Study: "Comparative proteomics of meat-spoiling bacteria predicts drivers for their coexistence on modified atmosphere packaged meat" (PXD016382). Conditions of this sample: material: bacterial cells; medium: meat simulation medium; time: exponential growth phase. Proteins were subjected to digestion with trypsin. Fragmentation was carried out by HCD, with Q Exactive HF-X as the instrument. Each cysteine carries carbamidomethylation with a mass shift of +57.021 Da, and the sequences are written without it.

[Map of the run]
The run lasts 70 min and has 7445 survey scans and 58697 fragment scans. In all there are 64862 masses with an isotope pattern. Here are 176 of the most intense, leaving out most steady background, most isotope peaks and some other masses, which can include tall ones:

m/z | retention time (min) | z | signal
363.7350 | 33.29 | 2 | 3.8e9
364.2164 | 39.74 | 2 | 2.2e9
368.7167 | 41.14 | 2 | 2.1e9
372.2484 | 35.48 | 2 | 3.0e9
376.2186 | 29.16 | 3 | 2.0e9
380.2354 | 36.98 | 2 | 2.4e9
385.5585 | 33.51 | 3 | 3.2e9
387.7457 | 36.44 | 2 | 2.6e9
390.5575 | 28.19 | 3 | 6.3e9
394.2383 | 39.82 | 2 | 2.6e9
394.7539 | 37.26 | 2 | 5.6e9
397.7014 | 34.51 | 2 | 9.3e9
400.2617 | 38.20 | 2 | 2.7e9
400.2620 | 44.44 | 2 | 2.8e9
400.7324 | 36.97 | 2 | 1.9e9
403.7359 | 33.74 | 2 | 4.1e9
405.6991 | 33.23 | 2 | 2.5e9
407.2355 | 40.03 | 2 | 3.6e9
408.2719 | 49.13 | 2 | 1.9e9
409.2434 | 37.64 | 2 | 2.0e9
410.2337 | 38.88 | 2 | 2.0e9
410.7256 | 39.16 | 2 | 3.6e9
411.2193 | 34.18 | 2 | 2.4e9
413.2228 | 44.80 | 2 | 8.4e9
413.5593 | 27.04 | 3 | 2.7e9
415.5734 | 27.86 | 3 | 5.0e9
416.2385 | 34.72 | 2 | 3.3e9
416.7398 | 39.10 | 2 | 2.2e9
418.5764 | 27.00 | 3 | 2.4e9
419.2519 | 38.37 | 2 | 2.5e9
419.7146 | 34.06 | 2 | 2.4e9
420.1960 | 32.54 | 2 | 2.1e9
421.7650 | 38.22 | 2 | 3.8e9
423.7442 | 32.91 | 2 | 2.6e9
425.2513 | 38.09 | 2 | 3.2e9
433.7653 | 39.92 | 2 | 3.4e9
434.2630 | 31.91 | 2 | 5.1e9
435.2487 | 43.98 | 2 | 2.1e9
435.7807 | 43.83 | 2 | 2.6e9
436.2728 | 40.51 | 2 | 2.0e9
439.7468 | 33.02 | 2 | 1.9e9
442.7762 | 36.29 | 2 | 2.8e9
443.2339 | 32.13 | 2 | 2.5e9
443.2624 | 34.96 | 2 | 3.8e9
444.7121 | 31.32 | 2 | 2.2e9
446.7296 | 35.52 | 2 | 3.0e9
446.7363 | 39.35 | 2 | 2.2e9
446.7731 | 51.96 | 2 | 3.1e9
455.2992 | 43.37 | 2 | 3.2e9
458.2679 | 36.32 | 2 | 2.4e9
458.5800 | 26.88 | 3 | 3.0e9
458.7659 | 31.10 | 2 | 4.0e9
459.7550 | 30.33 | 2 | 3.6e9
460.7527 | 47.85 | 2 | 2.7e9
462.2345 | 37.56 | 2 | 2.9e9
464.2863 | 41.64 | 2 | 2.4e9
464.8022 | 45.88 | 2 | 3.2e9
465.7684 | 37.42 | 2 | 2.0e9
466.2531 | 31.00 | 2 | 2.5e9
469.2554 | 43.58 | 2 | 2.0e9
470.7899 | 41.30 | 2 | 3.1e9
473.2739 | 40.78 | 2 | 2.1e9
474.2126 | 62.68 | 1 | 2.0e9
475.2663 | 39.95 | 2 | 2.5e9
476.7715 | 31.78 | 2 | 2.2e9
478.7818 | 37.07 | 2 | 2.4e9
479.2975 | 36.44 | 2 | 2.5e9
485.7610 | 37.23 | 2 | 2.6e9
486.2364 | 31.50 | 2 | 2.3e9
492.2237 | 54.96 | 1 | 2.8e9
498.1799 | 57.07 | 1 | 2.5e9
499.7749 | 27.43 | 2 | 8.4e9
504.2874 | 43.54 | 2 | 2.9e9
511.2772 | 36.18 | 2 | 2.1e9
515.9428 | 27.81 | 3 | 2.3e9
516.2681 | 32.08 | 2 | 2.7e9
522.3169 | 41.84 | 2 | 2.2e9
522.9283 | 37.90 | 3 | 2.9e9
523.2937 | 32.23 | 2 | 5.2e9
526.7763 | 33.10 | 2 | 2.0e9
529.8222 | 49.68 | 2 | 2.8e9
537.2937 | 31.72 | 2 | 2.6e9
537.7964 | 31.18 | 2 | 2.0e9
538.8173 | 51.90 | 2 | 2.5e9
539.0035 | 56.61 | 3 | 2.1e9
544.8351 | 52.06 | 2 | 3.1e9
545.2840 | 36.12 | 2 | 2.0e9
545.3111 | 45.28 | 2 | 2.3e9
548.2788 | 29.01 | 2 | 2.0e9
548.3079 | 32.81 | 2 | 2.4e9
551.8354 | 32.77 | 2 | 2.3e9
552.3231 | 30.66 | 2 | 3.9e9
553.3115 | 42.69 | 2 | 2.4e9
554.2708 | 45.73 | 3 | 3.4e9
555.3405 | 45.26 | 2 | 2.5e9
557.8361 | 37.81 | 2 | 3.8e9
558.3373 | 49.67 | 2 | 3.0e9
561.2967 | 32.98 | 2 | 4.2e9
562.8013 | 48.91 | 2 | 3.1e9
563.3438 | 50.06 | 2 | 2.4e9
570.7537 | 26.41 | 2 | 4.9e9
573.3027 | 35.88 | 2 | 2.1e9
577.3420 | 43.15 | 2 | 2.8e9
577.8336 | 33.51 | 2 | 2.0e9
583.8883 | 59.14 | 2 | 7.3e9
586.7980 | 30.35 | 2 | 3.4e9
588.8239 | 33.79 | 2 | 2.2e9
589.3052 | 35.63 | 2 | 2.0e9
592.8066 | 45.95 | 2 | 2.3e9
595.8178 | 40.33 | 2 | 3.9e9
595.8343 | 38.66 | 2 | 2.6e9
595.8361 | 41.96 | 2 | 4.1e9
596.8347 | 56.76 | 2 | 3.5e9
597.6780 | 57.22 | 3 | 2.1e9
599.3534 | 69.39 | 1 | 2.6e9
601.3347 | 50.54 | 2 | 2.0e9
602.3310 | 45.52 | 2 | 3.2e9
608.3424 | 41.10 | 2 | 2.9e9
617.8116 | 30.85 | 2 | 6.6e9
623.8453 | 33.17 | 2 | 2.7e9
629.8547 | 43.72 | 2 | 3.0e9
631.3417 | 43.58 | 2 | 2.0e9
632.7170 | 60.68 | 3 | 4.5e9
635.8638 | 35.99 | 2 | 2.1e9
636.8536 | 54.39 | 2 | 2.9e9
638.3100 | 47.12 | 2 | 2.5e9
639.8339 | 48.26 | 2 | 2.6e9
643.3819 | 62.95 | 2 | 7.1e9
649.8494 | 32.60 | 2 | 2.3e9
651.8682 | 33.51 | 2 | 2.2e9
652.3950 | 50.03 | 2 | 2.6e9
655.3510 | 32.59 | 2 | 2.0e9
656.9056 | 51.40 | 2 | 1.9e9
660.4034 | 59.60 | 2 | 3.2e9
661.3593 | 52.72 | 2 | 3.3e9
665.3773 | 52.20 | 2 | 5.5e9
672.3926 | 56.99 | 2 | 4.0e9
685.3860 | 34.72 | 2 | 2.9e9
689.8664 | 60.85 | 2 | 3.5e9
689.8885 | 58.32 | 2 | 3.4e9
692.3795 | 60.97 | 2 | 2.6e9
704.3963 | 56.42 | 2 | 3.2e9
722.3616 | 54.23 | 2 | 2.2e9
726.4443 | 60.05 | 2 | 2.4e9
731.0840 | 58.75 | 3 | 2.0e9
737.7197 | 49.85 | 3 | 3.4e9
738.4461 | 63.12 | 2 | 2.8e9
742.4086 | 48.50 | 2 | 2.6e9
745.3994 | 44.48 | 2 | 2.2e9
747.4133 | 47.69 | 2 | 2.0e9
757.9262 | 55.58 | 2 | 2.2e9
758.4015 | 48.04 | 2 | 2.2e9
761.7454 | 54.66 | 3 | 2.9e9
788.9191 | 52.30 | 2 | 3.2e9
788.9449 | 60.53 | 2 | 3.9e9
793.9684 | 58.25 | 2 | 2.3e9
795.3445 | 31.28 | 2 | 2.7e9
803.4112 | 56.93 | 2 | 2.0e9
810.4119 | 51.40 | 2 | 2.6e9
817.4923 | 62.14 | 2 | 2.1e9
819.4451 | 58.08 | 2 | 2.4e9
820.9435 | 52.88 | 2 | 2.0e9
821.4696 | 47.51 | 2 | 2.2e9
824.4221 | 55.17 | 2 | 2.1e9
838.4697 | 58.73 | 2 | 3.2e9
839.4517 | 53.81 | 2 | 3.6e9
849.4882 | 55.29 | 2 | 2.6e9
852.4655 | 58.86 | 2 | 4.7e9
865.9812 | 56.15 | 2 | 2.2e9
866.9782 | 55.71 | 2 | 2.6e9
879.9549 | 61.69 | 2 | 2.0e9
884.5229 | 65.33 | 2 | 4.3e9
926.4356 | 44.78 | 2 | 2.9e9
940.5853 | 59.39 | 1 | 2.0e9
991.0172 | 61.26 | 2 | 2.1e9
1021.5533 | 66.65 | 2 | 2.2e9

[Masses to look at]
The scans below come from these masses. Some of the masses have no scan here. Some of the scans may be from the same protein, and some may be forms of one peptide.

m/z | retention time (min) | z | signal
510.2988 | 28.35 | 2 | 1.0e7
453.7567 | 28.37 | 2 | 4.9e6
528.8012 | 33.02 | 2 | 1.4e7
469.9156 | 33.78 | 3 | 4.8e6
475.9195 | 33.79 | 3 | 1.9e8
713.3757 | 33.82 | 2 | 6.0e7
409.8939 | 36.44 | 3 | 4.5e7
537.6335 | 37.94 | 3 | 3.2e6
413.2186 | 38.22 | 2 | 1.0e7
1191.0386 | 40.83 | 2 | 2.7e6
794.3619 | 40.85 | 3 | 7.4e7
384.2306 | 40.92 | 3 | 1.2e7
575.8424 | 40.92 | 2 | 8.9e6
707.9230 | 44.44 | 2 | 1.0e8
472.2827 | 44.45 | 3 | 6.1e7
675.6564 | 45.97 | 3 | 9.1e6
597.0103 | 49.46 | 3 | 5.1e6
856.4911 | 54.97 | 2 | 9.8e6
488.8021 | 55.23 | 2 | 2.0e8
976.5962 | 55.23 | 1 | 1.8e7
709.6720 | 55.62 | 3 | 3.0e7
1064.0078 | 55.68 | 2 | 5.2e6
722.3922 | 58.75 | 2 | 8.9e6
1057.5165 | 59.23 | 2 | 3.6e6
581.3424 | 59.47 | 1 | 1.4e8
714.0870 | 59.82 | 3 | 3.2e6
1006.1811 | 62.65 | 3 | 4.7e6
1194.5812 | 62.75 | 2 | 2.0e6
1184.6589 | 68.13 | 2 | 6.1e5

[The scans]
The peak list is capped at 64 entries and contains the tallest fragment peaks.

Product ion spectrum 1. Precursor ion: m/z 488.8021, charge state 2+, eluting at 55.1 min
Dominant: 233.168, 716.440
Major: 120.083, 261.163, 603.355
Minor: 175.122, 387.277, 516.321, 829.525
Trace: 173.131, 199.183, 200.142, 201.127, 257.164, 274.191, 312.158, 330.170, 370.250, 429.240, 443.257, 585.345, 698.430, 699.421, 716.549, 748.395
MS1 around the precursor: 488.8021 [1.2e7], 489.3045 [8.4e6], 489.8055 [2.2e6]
Assignment: FIISELVR [99%]
Source protein: GTPase Era (era, A0A2X0PX26)
Fragment annotation:
m/z 716.440: y6
m/z 233.168: a2
m/z 120.083: immonium F
m/z 603.355: y5
m/z 261.163: b2
m/z 175.122: y1
m/z 516.321: y4
m/z 387.277: y3
m/z 829.525: y7
m/z 330.170: int ISE
m/z 698.430: y6-18
m/z 201.127: int IS
m/z 274.191: y2
m/z 257.164: y2-17
m/z 370.250: y3-17
m/z 429.240: int SELV
m/z 443.257: int IISE
m/z 312.158: int ISE-18
m/z 585.345: y5-18
m/z 173.131: int IS-28

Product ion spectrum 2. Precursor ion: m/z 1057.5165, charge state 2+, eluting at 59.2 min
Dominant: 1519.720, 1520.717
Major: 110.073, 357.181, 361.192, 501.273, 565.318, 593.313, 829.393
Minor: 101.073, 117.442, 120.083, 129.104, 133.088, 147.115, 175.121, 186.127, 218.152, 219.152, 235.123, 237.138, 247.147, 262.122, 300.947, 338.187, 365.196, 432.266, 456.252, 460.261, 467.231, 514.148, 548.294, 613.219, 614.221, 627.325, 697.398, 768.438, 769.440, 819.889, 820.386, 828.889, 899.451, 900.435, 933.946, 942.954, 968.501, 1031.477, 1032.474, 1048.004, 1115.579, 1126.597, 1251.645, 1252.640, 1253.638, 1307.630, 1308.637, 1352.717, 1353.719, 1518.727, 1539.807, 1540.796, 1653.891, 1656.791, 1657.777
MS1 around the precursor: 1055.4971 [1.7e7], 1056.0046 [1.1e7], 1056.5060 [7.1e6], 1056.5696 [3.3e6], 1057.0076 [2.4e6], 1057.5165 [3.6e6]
Assignment: IDQVHPDYLMGFIDEYR with an M+3 precursor [80%]
Source protein: GTPase Era (era, A0A2X0PX26), if the peptide is right
Fragment annotation:
m/z 1520.717: y12 13C2
m/z 1519.720: y12 13C
m/z 593.313: b5
m/z 357.181: b3
m/z 110.073: immonium H
m/z 565.318: a5
m/z 338.187: y2
m/z 456.252: b4
m/z 467.231: y3
m/z 1518.727: y12
m/z 175.121: y1
m/z 101.073: immonium Q
m/z 120.083: immonium F

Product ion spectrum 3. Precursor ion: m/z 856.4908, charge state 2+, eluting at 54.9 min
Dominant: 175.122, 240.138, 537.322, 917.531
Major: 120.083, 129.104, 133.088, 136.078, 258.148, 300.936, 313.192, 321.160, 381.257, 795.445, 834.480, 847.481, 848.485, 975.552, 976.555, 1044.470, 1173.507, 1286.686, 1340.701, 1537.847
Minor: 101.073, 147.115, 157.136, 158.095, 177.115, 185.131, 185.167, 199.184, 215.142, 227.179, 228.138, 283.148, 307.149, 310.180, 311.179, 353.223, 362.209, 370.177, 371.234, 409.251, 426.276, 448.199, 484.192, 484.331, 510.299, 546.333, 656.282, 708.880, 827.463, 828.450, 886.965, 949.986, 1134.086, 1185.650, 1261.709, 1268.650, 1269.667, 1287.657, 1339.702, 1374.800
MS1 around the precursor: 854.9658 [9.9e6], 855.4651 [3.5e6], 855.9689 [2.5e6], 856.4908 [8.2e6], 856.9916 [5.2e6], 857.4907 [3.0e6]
Assignment: [Gln->pyro-Glu]-QLAITERPGLQALYR [99%]
Source protein: Single-stranded-DNA-specific exonuclease RecJ (recJ, A0A291KE20)
Fragment annotation:
m/z 917.531: y8
m/z 175.122: y1
m/z 537.322: y9^2
m/z 136.078: immonium Y
m/z 795.445: b7
m/z 847.481: parent-18^2
m/z 321.160: y2-17
m/z 1537.847: b14
m/z 381.257: a4
m/z 1286.686: y11-17
m/z 101.073: immonium Q
m/z 409.251: b4
m/z 1374.800: b13
m/z 1261.709: b12
m/z 510.299: b5
m/z 1185.650: y10-17
m/z 158.095: y1-17
Probable co-eluting peptide: IAQLIEGMSIAYDCK (2+), giving y1 147.115, b2 185.131, y2 307.149, b3 313.192, b4 426.276, y5 656.282, y9 1044.470, y10 1173.507

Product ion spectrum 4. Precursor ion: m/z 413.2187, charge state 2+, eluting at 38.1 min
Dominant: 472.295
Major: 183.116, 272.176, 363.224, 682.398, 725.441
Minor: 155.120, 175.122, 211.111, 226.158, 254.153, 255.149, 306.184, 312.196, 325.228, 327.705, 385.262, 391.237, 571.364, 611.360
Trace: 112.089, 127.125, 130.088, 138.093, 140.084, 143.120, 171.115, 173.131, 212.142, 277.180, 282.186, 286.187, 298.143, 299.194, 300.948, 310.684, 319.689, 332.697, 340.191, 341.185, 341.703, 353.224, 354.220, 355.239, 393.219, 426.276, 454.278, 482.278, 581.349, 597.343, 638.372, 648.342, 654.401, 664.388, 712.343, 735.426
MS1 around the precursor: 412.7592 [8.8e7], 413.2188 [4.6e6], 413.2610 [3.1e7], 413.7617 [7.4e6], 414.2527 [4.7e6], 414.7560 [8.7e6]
Assignment: LGDFM[Oxidation]VK [90%]
Source protein: GTPase Era (era, A0A2X0PX26)
Fragment annotation:
m/z 143.120: a2
m/z 171.115: b2
m/z 712.343: y6
m/z 130.088: y1-17
m/z 393.219: y3

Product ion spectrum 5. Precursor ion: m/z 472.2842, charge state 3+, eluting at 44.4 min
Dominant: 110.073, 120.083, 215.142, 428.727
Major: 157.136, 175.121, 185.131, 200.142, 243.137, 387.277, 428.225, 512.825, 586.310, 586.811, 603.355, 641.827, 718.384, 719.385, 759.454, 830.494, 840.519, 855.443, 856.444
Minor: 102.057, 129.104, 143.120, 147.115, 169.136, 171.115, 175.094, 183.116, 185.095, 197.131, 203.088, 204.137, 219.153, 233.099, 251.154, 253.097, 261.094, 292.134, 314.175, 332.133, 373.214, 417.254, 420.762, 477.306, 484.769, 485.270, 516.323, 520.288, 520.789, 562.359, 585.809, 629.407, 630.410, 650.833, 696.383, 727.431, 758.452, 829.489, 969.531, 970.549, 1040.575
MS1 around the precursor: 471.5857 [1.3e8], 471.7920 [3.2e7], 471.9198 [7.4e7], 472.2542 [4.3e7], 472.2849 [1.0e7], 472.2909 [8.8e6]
Assignment: SGFVAIIGRPNVGK [99%]
Source protein: GTPase Era (era, A0A2X0PX26)
Fragment annotation:
m/z 120.083: immonium F
m/z 512.825: y10^2
m/z 840.519: y8
m/z 727.431: y7
m/z 292.134: b3
m/z 477.306: y9^2
m/z 129.104: y1-18
m/z 420.762: y8^2
m/z 562.359: y11^2
m/z 147.115: y1
m/z 417.254: y4
m/z 204.137: y2
Probable co-eluting peptide: IEMALHDTDVLR (3+), giving y1 175.121, b2 243.137, y3 387.277, y5 603.355, y6 718.384, y7 855.443

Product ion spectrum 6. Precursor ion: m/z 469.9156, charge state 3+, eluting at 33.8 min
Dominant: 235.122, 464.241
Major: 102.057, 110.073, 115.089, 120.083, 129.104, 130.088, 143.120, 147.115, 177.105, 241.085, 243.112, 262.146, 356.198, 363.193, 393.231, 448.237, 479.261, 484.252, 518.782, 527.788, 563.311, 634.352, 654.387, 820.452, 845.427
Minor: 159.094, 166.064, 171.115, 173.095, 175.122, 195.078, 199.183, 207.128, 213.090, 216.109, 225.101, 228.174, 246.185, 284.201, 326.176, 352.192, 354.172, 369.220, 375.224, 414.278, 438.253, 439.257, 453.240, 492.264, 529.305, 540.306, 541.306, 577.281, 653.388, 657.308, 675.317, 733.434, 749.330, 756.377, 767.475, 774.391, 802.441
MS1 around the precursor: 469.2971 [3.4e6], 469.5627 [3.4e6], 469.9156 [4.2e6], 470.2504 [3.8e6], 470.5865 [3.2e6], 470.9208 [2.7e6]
Assignment: EE[Dehydrated]IPHSVAVTTDK [45%] / E[Dehydrated]EIPHSVAVTTDK [45%]
Source protein: GTPase Era (era, A0A2X0PX26)
Fragment annotation (best match):
m/z 235.122: int PH
m/z 464.241: y4
m/z 479.261: y9^2
m/z 527.788: y10^2
m/z 820.452: y8
m/z 129.104: y1-18
m/z 143.120: int VA-28
m/z 262.146: y2
m/z 147.115: y1
m/z 363.193: y3
m/z 845.427: b8
m/z 102.057: a1
m/z 110.073: immonium H
m/z 563.311: y5
m/z 634.352: y6
m/z 518.782: y10-18^2
m/z 241.085: b2
m/z 130.088: y1-17
m/z 171.115: int VA
m/z 774.391: b7
m/z 756.377: b7-18
m/z 326.176: a3
m/z 207.128: int PH-28
m/z 675.317: b6
m/z 352.192: y10^3
m/z 213.090: a2
m/z 492.264: int PHSVA
m/z 173.095: y3-18^2
m/z 802.441: y8-18
m/z 657.308: b6-18
m/z 354.172: b3
m/z 225.101: int HS

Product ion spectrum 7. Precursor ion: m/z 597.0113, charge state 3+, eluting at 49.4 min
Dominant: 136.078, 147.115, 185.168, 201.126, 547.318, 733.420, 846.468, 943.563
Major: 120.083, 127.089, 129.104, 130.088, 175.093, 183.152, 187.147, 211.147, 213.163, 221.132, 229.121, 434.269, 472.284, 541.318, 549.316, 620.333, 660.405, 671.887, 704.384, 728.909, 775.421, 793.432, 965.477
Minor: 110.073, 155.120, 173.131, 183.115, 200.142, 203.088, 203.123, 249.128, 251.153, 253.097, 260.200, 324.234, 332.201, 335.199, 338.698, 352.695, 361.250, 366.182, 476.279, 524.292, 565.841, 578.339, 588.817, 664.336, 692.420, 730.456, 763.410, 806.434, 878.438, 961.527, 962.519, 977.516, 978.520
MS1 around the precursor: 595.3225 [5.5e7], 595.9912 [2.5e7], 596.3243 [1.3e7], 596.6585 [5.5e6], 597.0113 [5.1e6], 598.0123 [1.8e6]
Assignment: KAINNYAAPLLADVSTK [99%]
Source protein: Single-stranded-DNA-specific exonuclease RecJ (recJ, A0A291KE20)
Fragment annotation:
m/z 846.468: b8
m/z 136.078: immonium Y
m/z 733.420: y7
m/z 147.115: y1
m/z 943.563: y9
m/z 129.104: y1-18
m/z 472.284: y9^2
m/z 620.333: y6
m/z 775.421: b7
m/z 130.088: y1-17
m/z 541.318: b5
m/z 704.384: b6
m/z 434.269: y4
m/z 335.199: y3
m/z 524.292: b5-17
m/z 200.142: b2
m/z 352.695: b6^2
m/z 183.115: b2-17
m/z 324.234: int PLL
Probable co-eluting peptide: DLSDVDSIMAK (2+), giving b2 229.121, y5 549.316, y7 763.410, y8 878.438, y9 965.477

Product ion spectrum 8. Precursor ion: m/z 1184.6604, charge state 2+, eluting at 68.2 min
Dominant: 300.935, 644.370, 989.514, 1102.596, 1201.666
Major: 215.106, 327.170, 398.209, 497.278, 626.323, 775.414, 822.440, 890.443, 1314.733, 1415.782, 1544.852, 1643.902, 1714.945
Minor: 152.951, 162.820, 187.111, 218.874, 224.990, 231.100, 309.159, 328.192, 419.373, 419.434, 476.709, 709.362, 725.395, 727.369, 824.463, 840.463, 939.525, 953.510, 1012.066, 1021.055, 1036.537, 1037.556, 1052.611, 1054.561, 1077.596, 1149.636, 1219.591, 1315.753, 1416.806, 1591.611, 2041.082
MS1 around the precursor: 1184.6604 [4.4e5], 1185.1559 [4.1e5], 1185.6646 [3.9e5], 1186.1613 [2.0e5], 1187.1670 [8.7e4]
Assignment: DVLPTQAVETIVIVDMPTDALK [99%]
Source protein: Single-stranded-DNA-specific exonuclease RecJ (recJ, A0A291KE20)
Fragment annotation:
m/z 1201.666: y11
m/z 644.370: y6
m/z 1102.596: y10
m/z 989.514: y9
m/z 398.209: int PTQA
m/z 1544.852: y14
m/z 327.170: int PTQ
m/z 890.443: y8
m/z 497.278: int PTQAV
m/z 775.414: y7
m/z 215.106: b2
m/z 626.323: int PTQAVE
m/z 1415.782: y13
m/z 1643.902: y15
m/z 1714.945: y16
m/z 1314.733: y12
m/z 725.395: b7
m/z 1021.055: y19^2
m/z 309.159: int PTQ-18
m/z 187.111: a2
m/z 1149.636: b11-18
m/z 953.510: b9
m/z 1077.596: y20^2
m/z 824.463: b8
m/z 1054.561: b10
m/z 1012.066: y19-18^2
m/z 1036.537: b10-18
m/z 328.192: b3
m/z 2041.082: y19
m/z 231.100: int ET

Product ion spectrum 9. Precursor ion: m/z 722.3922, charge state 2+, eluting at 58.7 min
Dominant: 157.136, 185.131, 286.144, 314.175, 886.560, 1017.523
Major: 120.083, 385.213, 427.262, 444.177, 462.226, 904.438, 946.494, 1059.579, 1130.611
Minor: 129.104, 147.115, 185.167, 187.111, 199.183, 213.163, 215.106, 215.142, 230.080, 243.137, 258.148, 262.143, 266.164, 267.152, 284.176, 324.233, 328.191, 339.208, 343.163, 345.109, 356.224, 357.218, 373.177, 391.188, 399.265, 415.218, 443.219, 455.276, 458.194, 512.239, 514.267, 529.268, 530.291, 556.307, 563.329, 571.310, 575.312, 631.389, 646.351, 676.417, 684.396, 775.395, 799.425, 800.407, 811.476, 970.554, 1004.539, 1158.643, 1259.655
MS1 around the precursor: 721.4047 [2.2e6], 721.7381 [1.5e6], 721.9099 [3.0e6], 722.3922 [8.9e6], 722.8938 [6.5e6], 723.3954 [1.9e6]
Assignment: ALEIIEEALAEDK [99%]
Source protein: Single-stranded-DNA-specific exonuclease RecJ (recJ, A0A291KE20)
Fragment annotation:
m/z 185.131: b2
m/z 314.175: b3
m/z 157.136: a2
m/z 1017.523: y9
m/z 904.438: y8
m/z 462.226: y4
m/z 427.262: b4
m/z 1130.611: y10
m/z 243.137: int LE
m/z 775.395: y7
m/z 646.351: y6
m/z 215.142: int LE-28
m/z 1259.655: y11
m/z 575.312: y5
m/z 262.143: y2
m/z 147.115: y1
m/z 391.188: y3
m/z 443.219: int IEEA
m/z 129.104: y1-18
m/z 373.177: y3-18
m/z 399.265: a4
m/z 356.224: int LEI
Probable co-eluting peptide: GDLVLFDLGVMHK (2+), giving y2 284.176, b3 286.144, b4 385.213, y3 415.218, y5 571.310, y6 684.396, y7 799.425, y8 946.494, y9 1059.579, y10 1158.643

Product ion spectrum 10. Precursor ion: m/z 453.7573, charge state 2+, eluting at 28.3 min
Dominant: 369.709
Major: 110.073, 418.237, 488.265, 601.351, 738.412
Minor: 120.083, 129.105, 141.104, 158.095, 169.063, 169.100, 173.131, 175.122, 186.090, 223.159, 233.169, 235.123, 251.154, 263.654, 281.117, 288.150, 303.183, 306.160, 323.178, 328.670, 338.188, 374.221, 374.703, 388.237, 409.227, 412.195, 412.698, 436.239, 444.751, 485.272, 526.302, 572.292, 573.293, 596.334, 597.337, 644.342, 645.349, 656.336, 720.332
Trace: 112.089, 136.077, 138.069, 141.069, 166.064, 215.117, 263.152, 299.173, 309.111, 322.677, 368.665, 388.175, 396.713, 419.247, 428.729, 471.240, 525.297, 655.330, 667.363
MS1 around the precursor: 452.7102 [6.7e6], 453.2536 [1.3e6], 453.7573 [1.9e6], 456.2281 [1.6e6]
Assignment: APHLNAAGR [99%]
Source protein: Single-stranded-DNA-specific exonuclease RecJ (recJ, A0A291KE20)
Fragment annotation:
m/z 369.709: y7^2
m/z 601.351: y6
m/z 488.265: y5
m/z 110.073: immonium H
m/z 418.237: y8^2
m/z 738.412: y7
m/z 251.154: int HL
m/z 223.159: int HL-28
m/z 175.122: y1
m/z 141.104: a2
m/z 303.183: y3
m/z 306.160: b3
m/z 235.123: int PH
m/z 288.150: b3-18
m/z 186.090: int NA
m/z 169.100: b2
m/z 444.751: parent-18^2
m/z 158.095: y1-17
m/z 374.221: y4
m/z 436.239: int HLNA
m/z 338.188: b7^2
m/z 471.240: y5-17
m/z 112.089: immonium R-17
m/z 299.173: int LNA
m/z 419.247: b4
m/z 215.117: y2-17

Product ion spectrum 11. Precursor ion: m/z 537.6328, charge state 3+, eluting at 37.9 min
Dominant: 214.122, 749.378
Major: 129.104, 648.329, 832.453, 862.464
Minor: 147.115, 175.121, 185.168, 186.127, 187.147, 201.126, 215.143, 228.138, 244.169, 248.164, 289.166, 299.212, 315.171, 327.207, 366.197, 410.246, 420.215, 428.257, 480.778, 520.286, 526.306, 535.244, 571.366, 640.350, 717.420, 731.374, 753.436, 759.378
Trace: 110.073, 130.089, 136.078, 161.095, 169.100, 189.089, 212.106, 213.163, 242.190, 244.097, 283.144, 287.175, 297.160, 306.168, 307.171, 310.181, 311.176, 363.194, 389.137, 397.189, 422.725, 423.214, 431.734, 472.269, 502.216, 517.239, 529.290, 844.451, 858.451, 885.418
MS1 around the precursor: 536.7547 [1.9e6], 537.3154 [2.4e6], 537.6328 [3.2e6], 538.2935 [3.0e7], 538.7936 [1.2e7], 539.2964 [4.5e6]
Assignment: IEKDCLVINPNAPK [99%]
Source protein: Single-stranded-DNA-specific exonuclease RecJ (recJ, A0A291KE20)
Fragment annotation:
m/z 129.104: y1-18
m/z 526.306: y5
m/z 215.143: a2
m/z 147.115: y1
m/z 753.436: y7
m/z 640.350: y6
m/z 327.207: int VIN
m/z 759.378: b6
m/z 244.169: y2
m/z 858.451: b7
m/z 130.089: y1-17
m/z 283.144: int PNA
m/z 397.189: int NPNA

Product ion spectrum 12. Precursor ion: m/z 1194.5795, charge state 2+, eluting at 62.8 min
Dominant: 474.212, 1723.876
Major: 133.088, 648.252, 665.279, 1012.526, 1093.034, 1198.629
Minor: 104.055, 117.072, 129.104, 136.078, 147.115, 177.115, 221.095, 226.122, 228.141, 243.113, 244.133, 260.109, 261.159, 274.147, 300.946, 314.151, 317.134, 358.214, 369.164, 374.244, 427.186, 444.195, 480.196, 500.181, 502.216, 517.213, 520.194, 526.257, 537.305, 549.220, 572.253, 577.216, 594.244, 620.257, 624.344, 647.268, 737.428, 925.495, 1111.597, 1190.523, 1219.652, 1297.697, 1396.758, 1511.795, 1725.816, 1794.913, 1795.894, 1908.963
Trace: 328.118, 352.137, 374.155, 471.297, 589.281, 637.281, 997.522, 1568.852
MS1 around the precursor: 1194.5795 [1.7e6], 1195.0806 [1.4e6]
Assignment: YGMQNAPDDVVSVSGMLSYLNK [99%]
Source protein: Serine phosphatase controls the activity of the piezosome (Stressosome) (rsbU, A0A2X0QPA6)
Fragment annotation:
m/z 1723.876: y16
m/z 1012.526: y9
m/z 1198.629: y11
m/z 665.279: b6
m/z 648.252: b6-17
m/z 624.344: y5
m/z 577.216: b5-17
m/z 1297.697: y12
m/z 261.159: y2
m/z 374.244: y3
m/z 737.428: y6
m/z 925.495: y8
m/z 480.196: b4
m/z 129.104: y1-18
m/z 537.305: y4
m/z 1111.597: y10
m/z 594.244: b5
m/z 136.078: immonium Y
m/z 1794.913: y17
m/z 104.055: immonium M
m/z 260.109: int MQ
m/z 314.151: int QNA
m/z 1908.963: y18
m/z 526.257: int PDDVV
m/z 1396.758: y13
m/z 317.134: int GMQ
m/z 1190.523: b11
m/z 147.115: y1
m/z 244.133: y2-17
m/z 221.095: b2
m/z 243.113: int QN
m/z 1511.795: y14
m/z 647.268: b6-18
m/z 427.186: int PDDV
m/z 374.155: int MQN
m/z 637.281: a6
m/z 352.137: b3
m/z 328.118: int PDD

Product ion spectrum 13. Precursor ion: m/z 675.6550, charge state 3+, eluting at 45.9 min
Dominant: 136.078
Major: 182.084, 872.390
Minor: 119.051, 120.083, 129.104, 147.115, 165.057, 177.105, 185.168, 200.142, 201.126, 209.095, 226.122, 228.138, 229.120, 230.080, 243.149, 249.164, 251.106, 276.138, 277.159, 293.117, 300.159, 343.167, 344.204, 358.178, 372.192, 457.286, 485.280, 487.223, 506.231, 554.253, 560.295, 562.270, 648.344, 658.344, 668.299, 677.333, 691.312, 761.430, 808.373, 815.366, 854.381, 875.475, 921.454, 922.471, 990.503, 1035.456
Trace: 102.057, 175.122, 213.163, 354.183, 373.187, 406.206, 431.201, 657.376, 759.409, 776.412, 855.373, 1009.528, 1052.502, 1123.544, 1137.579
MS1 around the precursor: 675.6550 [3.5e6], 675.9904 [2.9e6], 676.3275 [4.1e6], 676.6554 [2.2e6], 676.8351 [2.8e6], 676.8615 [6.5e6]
Assignment: NKELYLNDYGFNKDEY [99%]
Source protein: GTPase Era (era, A0A2X0PX26)
Fragment annotation:
m/z 136.078: immonium Y
m/z 182.084: y1
m/z 872.390: y7
m/z 648.344: b5
m/z 243.149: b2
m/z 485.280: b4
m/z 120.083: immonium F
m/z 226.122: b2-17
m/z 990.503: b8
m/z 668.299: y5
m/z 761.430: b6
m/z 343.167: int LND
m/z 228.138: int LN
m/z 554.253: y4
m/z 230.080: int ND
m/z 372.192: b3
m/z 457.286: a4
m/z 506.231: int YLND
m/z 249.164: int LY-28
m/z 854.381: y7-18
m/z 200.142: int LN-28
m/z 277.159: int LY
m/z 1035.456: y8
m/z 293.117: y2-18
m/z 815.366: y6
m/z 487.223: int NKDE
m/z 875.475: b7
m/z 358.178: int NKD
m/z 406.206: int ELY
m/z 354.183: b3-18
m/z 102.057: immonium E

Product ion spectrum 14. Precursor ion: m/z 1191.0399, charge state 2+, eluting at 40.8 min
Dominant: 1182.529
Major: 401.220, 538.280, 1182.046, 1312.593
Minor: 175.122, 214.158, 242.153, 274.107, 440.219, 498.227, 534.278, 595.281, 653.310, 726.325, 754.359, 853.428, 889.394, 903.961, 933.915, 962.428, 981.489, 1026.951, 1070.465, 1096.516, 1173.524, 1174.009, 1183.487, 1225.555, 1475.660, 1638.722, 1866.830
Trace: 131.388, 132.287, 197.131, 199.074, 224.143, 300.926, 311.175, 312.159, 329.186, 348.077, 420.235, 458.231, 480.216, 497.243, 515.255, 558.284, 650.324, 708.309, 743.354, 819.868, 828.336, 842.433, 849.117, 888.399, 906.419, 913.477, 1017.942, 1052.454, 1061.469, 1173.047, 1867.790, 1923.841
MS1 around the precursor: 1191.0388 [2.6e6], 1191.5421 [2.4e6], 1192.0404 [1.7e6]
Assignment: QLSEGPMYYSEDQVTDHPER [99%]
Source protein: GTPase Era (era, A0A2X0PX26)
Fragment annotation:
m/z 1182.529: parent-17^2
m/z 538.280: y4
m/z 401.220: y3
m/z 1312.593: y11
m/z 1475.660: y12
m/z 962.428: y16^2
m/z 1070.465: y18^2
m/z 754.359: y6
m/z 981.489: y8
m/z 214.158: a2
m/z 595.281: b6-17
m/z 726.325: b7-17
m/z 933.915: y15^2
m/z 1096.516: y9
m/z 175.122: y1
m/z 1638.722: y13
m/z 242.153: b2
m/z 653.310: y5
m/z 853.428: y7
m/z 889.394: b8-17
m/z 1225.555: y10
m/z 440.219: b4-18
m/z 274.107: int SEG
m/z 1026.951: y17^2
m/z 1866.830: y15
m/z 498.227: b5-17
m/z 1923.841: y16
m/z 1052.454: b9-17
m/z 329.186: b3
m/z 1017.942: y17-18^2
m/z 224.143: b2-18
m/z 497.243: b5-18
m/z 312.159: b3-17
m/z 743.354: b7
m/z 906.419: b8
m/z 458.231: b4
m/z 1061.469: y18-18^2
m/z 888.399: b8-18
m/z 819.868: y13^2
m/z 311.175: b3-18
m/z 515.255: b5

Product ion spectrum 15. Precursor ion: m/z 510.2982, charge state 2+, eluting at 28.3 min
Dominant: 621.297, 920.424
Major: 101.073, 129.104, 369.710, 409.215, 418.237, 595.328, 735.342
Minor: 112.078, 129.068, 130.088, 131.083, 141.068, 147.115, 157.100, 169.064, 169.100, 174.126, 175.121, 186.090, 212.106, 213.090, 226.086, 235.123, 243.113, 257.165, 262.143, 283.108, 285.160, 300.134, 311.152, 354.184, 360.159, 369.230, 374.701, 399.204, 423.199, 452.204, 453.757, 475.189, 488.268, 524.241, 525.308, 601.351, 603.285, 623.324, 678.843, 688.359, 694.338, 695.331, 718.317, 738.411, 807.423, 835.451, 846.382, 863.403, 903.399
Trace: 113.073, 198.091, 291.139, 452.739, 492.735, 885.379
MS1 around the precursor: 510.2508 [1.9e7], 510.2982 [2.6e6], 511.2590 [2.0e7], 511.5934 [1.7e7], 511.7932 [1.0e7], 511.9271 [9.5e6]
Relative to scan 10, this peptide measures about 113.08 Da heavier. The two peak together, so the shorter may have broken off the longer in the ion source. The peaks in common include scan 10's y1, y5, y6, y7, y7^2 and y8^2.
Assignment: IAPHLNAAGR [90%]
Source protein: Single-stranded-DNA-specific exonuclease RecJ (recJ, A0A291KE20)
Fragment annotation:
m/z 418.237: y8^2
m/z 369.710: y7^2
m/z 601.351: y6
m/z 175.121: y1
m/z 488.268: y5
m/z 738.411: y7
m/z 453.757: y9^2

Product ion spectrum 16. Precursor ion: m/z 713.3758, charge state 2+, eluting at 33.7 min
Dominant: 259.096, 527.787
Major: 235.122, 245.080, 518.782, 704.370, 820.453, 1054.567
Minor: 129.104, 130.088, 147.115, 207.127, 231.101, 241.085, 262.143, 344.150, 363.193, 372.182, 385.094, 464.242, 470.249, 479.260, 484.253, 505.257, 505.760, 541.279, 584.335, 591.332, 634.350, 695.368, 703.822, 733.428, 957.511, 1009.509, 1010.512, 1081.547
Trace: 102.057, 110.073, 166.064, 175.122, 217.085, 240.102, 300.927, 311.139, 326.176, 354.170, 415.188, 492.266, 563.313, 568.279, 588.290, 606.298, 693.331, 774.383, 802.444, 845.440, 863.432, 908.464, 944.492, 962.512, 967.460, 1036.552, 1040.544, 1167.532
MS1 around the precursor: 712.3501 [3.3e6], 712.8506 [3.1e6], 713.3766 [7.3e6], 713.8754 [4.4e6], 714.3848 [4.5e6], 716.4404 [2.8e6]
Assignment: EEIPHSVAVTTDK [99%]
Source protein: GTPase Era (era, A0A2X0PX26)
Fragment annotation:
m/z 527.787: y10^2
m/z 259.096: b2
m/z 1054.567: y10
m/z 704.370: parent-18^2
m/z 820.453: y8
m/z 235.122: int PH
m/z 518.782: y10-18^2
m/z 479.260: y9^2
m/z 147.115: y1
m/z 464.242: y4
m/z 957.511: y9
m/z 584.335: y11^2
m/z 241.085: b2-18
m/z 634.350: y6
m/z 231.101: a2
m/z 262.143: y2
m/z 363.193: y3
m/z 129.104: y1-18
m/z 372.182: b3
m/z 207.127: int PH-28
m/z 591.332: int PHSVAV
m/z 130.088: y1-17
m/z 217.085: int TD
m/z 563.313: y5
m/z 962.512: b9
m/z 354.170: b3-18
m/z 1036.552: y10-18
m/z 863.432: b8
m/z 110.073: immonium H
m/z 492.266: int PHSVA
m/z 802.444: y8-18
m/z 774.383: b7-18
m/z 606.298: b5
m/z 588.290: b5-18
m/z 944.492: b9-18
m/z 693.331: b6
m/z 102.057: a1

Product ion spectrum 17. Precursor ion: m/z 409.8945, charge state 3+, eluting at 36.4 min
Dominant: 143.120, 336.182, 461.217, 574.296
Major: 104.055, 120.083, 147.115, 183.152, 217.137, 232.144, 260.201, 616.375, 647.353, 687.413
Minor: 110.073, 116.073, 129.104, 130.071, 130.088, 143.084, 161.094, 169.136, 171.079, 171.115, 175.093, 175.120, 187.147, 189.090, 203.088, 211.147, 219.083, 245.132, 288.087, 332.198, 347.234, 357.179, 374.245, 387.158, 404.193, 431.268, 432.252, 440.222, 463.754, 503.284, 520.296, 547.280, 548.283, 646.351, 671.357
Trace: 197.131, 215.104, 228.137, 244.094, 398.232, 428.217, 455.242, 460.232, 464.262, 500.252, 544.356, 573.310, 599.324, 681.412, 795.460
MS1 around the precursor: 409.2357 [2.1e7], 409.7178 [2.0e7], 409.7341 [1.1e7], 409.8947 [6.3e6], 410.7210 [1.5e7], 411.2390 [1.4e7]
Assignment: STLMNHIVGQK [90%]
Source protein: GTPase Era (era, A0A2X0PX26)
Fragment annotation:
m/z 104.055: immonium M
m/z 147.115: y1
m/z 129.104: y1-18
m/z 171.079: b2-18
m/z 161.094: a2
m/z 130.088: y1-17
m/z 431.268: y4
m/z 189.090: b2
m/z 463.754: y8^2
m/z 520.296: y9^2
m/z 110.073: immonium H
m/z 332.198: y3
m/z 398.232: y7^2
m/z 681.412: y6
m/z 795.460: y7
m/z 455.242: y8-17^2
m/z 544.356: y5

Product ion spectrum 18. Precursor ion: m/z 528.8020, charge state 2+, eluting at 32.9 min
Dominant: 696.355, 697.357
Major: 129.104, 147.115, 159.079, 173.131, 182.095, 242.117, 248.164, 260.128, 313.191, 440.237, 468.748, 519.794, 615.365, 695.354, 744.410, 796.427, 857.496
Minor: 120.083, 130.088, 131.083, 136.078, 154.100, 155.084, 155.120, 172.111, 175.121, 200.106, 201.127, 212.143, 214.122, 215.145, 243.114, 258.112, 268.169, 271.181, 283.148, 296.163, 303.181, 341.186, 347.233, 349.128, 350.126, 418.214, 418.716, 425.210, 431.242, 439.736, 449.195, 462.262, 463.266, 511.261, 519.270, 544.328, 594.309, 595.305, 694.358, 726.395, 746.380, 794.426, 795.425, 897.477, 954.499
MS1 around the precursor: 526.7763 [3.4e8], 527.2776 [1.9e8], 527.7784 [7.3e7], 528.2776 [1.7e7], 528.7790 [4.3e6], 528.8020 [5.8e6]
Assignment: QAIEALQQR [99%]
Source protein: Single-stranded-DNA-specific exonuclease RecJ (recJ, A0A291KE20)
Fragment annotation:
m/z 519.794: parent-18^2
m/z 744.410: y6
m/z 615.365: y5
m/z 857.496: y7
m/z 313.191: b3
m/z 182.095: b2-18
m/z 544.328: y4
m/z 431.242: y3
m/z 200.106: b2
m/z 172.111: a2
m/z 296.163: b3-17
m/z 175.121: y1
m/z 303.181: y2
m/z 425.210: b4-17
m/z 726.395: y6-18

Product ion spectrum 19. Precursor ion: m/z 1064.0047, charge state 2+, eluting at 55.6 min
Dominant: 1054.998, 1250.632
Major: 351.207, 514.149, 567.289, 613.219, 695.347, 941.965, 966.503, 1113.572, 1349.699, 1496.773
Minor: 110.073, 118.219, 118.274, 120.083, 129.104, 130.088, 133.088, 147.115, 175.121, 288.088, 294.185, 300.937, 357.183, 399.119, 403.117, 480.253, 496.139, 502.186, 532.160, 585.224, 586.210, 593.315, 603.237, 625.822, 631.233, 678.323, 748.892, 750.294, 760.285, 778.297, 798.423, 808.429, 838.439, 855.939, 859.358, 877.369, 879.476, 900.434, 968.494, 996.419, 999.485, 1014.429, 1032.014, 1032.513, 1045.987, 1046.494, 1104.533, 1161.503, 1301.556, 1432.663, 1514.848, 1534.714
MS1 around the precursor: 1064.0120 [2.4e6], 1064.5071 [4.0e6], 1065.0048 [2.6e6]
Assignment: ENGDDVFVHFSAIQSEGFK with an M+1 precursor [90%]
Source protein: Cold-shock protein (cspC, A0A1D2L855)
Fragment annotation:
m/z 1054.998: parent-17^2
m/z 1250.632: y11
m/z 1113.572: y10
m/z 966.503: y9
m/z 351.207: y3
m/z 514.149: b5-17
m/z 613.219: b6-17
m/z 941.965: y17^2
m/z 567.289: y5
m/z 1349.699: y12
m/z 1496.773: y13
m/z 695.347: y6
m/z 147.115: y1
m/z 760.285: b7-17
m/z 855.939: y15^2
m/z 798.423: y14^2
m/z 129.104: y1-18
m/z 625.822: y11^2
m/z 480.253: y4
m/z 879.476: y8
m/z 808.429: y7
m/z 120.083: immonium F
m/z 399.119: b4-17
m/z 294.185: y2
m/z 996.419: b9-17
m/z 130.088: y1-17
m/z 110.073: immonium H
m/z 748.892: y13^2
m/z 678.323: y6-17
m/z 1301.556: b12-17
m/z 859.358: b8-17
m/z 288.088: int GDD

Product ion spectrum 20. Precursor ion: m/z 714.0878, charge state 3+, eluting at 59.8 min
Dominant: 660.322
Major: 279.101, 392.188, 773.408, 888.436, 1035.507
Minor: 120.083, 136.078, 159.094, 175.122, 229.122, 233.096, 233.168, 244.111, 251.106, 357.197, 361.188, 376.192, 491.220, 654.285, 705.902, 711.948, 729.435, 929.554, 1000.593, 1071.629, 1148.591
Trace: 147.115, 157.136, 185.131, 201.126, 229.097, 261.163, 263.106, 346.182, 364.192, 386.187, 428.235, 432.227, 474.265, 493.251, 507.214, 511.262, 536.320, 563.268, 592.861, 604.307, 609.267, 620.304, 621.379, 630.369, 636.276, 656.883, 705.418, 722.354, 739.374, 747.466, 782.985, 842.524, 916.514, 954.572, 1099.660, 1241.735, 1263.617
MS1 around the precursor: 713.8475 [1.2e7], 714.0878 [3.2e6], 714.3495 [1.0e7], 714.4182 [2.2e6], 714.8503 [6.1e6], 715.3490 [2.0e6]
Assignment: AINNYAAPLLADVSTKLPLR [90%]
Source protein: Single-stranded-DNA-specific exonuclease RecJ (recJ, A0A291KE20)
Fragment annotation:
m/z 136.078: immonium Y
m/z 711.948: y13^2
m/z 175.122: y1
m/z 157.136: a2
m/z 782.985: y15^2
m/z 747.466: y14^2
m/z 185.131: b2
m/z 1099.660: y10

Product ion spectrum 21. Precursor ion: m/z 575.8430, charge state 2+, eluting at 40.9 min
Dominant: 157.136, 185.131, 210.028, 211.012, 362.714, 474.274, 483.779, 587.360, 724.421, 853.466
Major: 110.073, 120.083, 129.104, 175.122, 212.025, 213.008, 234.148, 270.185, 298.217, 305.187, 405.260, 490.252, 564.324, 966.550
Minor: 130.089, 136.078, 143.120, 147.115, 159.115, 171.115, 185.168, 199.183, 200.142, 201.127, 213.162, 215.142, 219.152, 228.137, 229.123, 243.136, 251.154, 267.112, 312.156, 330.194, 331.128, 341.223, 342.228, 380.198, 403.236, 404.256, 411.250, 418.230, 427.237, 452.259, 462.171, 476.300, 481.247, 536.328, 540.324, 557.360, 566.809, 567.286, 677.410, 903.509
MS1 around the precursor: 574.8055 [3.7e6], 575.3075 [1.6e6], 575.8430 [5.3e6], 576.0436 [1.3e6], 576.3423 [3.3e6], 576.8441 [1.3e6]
Assignment: ALLEHIAVER [99%]
Source protein: CCA-adding enzyme (cca, A0A1D2KUV8)
Fragment annotation:
m/z 724.421: y6
m/z 185.131: b2
m/z 474.274: y4
m/z 362.714: y6^2
m/z 157.136: a2
m/z 853.466: y7
m/z 587.360: y5
m/z 483.779: y8^2
m/z 966.550: y8
m/z 175.122: y1
m/z 110.073: immonium H
m/z 298.217: b3
m/z 564.324: b5
m/z 171.115: int AV
m/z 540.324: y9^2
m/z 427.237: y7^2
m/z 418.230: y7-18^2
m/z 380.198: int LEH
m/z 143.120: int AV-28
m/z 403.236: y3
m/z 536.328: a5
m/z 243.136: int LE
m/z 677.410: b6
m/z 267.112: int EH
m/z 229.123: int VE
m/z 201.127: int VE-28
m/z 215.142: int LE-28
m/z 251.154: int HI

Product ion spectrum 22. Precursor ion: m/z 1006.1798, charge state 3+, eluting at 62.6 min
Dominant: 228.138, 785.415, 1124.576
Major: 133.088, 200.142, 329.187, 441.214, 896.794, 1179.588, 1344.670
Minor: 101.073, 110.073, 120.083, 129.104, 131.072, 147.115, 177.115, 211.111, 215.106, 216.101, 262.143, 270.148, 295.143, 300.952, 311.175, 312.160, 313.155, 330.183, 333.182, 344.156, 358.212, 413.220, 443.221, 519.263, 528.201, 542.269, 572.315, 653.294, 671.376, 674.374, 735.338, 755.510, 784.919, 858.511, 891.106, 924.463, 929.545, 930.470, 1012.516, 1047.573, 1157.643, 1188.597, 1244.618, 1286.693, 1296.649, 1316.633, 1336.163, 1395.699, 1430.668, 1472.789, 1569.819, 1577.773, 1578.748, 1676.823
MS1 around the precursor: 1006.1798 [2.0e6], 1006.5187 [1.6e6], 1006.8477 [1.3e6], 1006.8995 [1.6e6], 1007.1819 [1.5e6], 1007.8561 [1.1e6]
Assignment: NLTPSQQPDLFVVFNHPTFVSEWADK [99%]
Source protein: Single-stranded-DNA-specific exonuclease RecJ (recJ, A0A291KE20)
Fragment annotation:
m/z 228.138: b2
m/z 1124.576: y19^2
m/z 1344.670: y23^2
m/z 329.187: b3
m/z 1179.588: y10
m/z 200.142: a2
m/z 441.214: int PSQQ
m/z 1569.819: b14-17
m/z 211.111: b2-17
m/z 313.155: int PSQ
m/z 295.143: int PSQ-18
m/z 930.470: y24^3
m/z 312.160: b3-17
m/z 519.263: y4
m/z 735.338: y6
m/z 1336.163: y23-17^2
m/z 1316.633: y11
m/z 147.115: y1
m/z 120.083: immonium F
m/z 1577.773: y13
m/z 653.294: int PSQQPD
m/z 129.104: y1-18
m/z 110.073: immonium H
m/z 262.143: y2
m/z 333.182: y3
m/z 101.073: immonium Q
m/z 572.315: int PDLFV
m/z 1676.823: y14
m/z 1430.668: y12
m/z 311.175: b3-18
m/z 1188.597: y20^2
m/z 216.101: int SQ

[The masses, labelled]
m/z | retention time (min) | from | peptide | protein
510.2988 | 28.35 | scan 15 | IAPHLNAAGR | recJ
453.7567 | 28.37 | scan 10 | APHLNAAGR | recJ
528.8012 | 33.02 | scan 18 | QAIEALQQR | recJ
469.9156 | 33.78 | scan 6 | EE[Dehydrated]IPHSVAVTTDK (site uncertain) | era
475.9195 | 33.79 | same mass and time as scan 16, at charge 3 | EEIPHSVAVTTDK | era
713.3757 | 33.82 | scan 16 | EEIPHSVAVTTDK | era
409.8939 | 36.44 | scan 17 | STLMNHIVGQK | era
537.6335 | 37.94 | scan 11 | IEKDCLVINPNAPK | recJ
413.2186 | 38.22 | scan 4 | LGDFM[Oxidation]VK | era
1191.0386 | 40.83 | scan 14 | QLSEGPMYYSEDQVTDHPER | era
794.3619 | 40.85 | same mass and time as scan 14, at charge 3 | QLSEGPMYYSEDQVTDHPER | era
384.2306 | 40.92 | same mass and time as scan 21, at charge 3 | ALLEHIAVER | cca
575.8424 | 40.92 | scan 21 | ALLEHIAVER | cca
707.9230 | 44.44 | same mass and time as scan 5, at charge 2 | SGFVAIIGRPNVGK | era
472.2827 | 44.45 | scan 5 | SGFVAIIGRPNVGK | era
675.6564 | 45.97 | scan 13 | NKELYLNDYGFNKDEY | era
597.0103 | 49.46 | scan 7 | KAINNYAAPLLADVSTK | recJ
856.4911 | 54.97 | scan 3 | [Gln->pyro-Glu]-QLAITERPGLQALYR | recJ
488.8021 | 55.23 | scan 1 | FIISELVR | era
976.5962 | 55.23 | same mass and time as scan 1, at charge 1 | FIISELVR | era
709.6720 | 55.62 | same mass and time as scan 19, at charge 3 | ENGDDVFVHFSAIQSEGFK with an M+1 precursor | cspC
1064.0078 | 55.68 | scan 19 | ENGDDVFVHFSAIQSEGFK with an M+1 precursor | cspC
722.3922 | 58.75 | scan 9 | ALEIIEEALAEDK | recJ
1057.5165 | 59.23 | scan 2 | IDQVHPDYLMGFIDEYR with an M+3 precursor (uncertain) | era, if the peptide is right
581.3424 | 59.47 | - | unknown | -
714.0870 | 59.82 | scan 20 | AINNYAAPLLADVSTKLPLR | recJ
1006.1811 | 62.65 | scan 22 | NLTPSQQPDLFVVFNHPTFVSEWADK | recJ
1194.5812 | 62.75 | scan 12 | YGMQNAPDDVVSVSGMLSYLNK | rsbU
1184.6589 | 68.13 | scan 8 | DVLPTQAVETIVIVDMPTDALK | recJ

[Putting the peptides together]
- Scans 1, 4, 5, 6, 13, 14, 16 and 17: 7 peptides of GTPase Era (era, A0A2X0PX26). These scans cover residues 8-32, 73-79, 173-200, 209-221 and 289-304 of its 304 residues. Scan 2 may belong here too.
- Scans 3, 7, 8, 9, 10, 11, 15, 18, 20 and 22: 10 peptides of Single-stranded-DNA-specific exonuclease RecJ (recJ, A0A291KE20). These scans cover residues 72-84, 250-264, 282-291, 434-454, 584-609, 618-639, 721-734 and 747-755 of its 773 residues.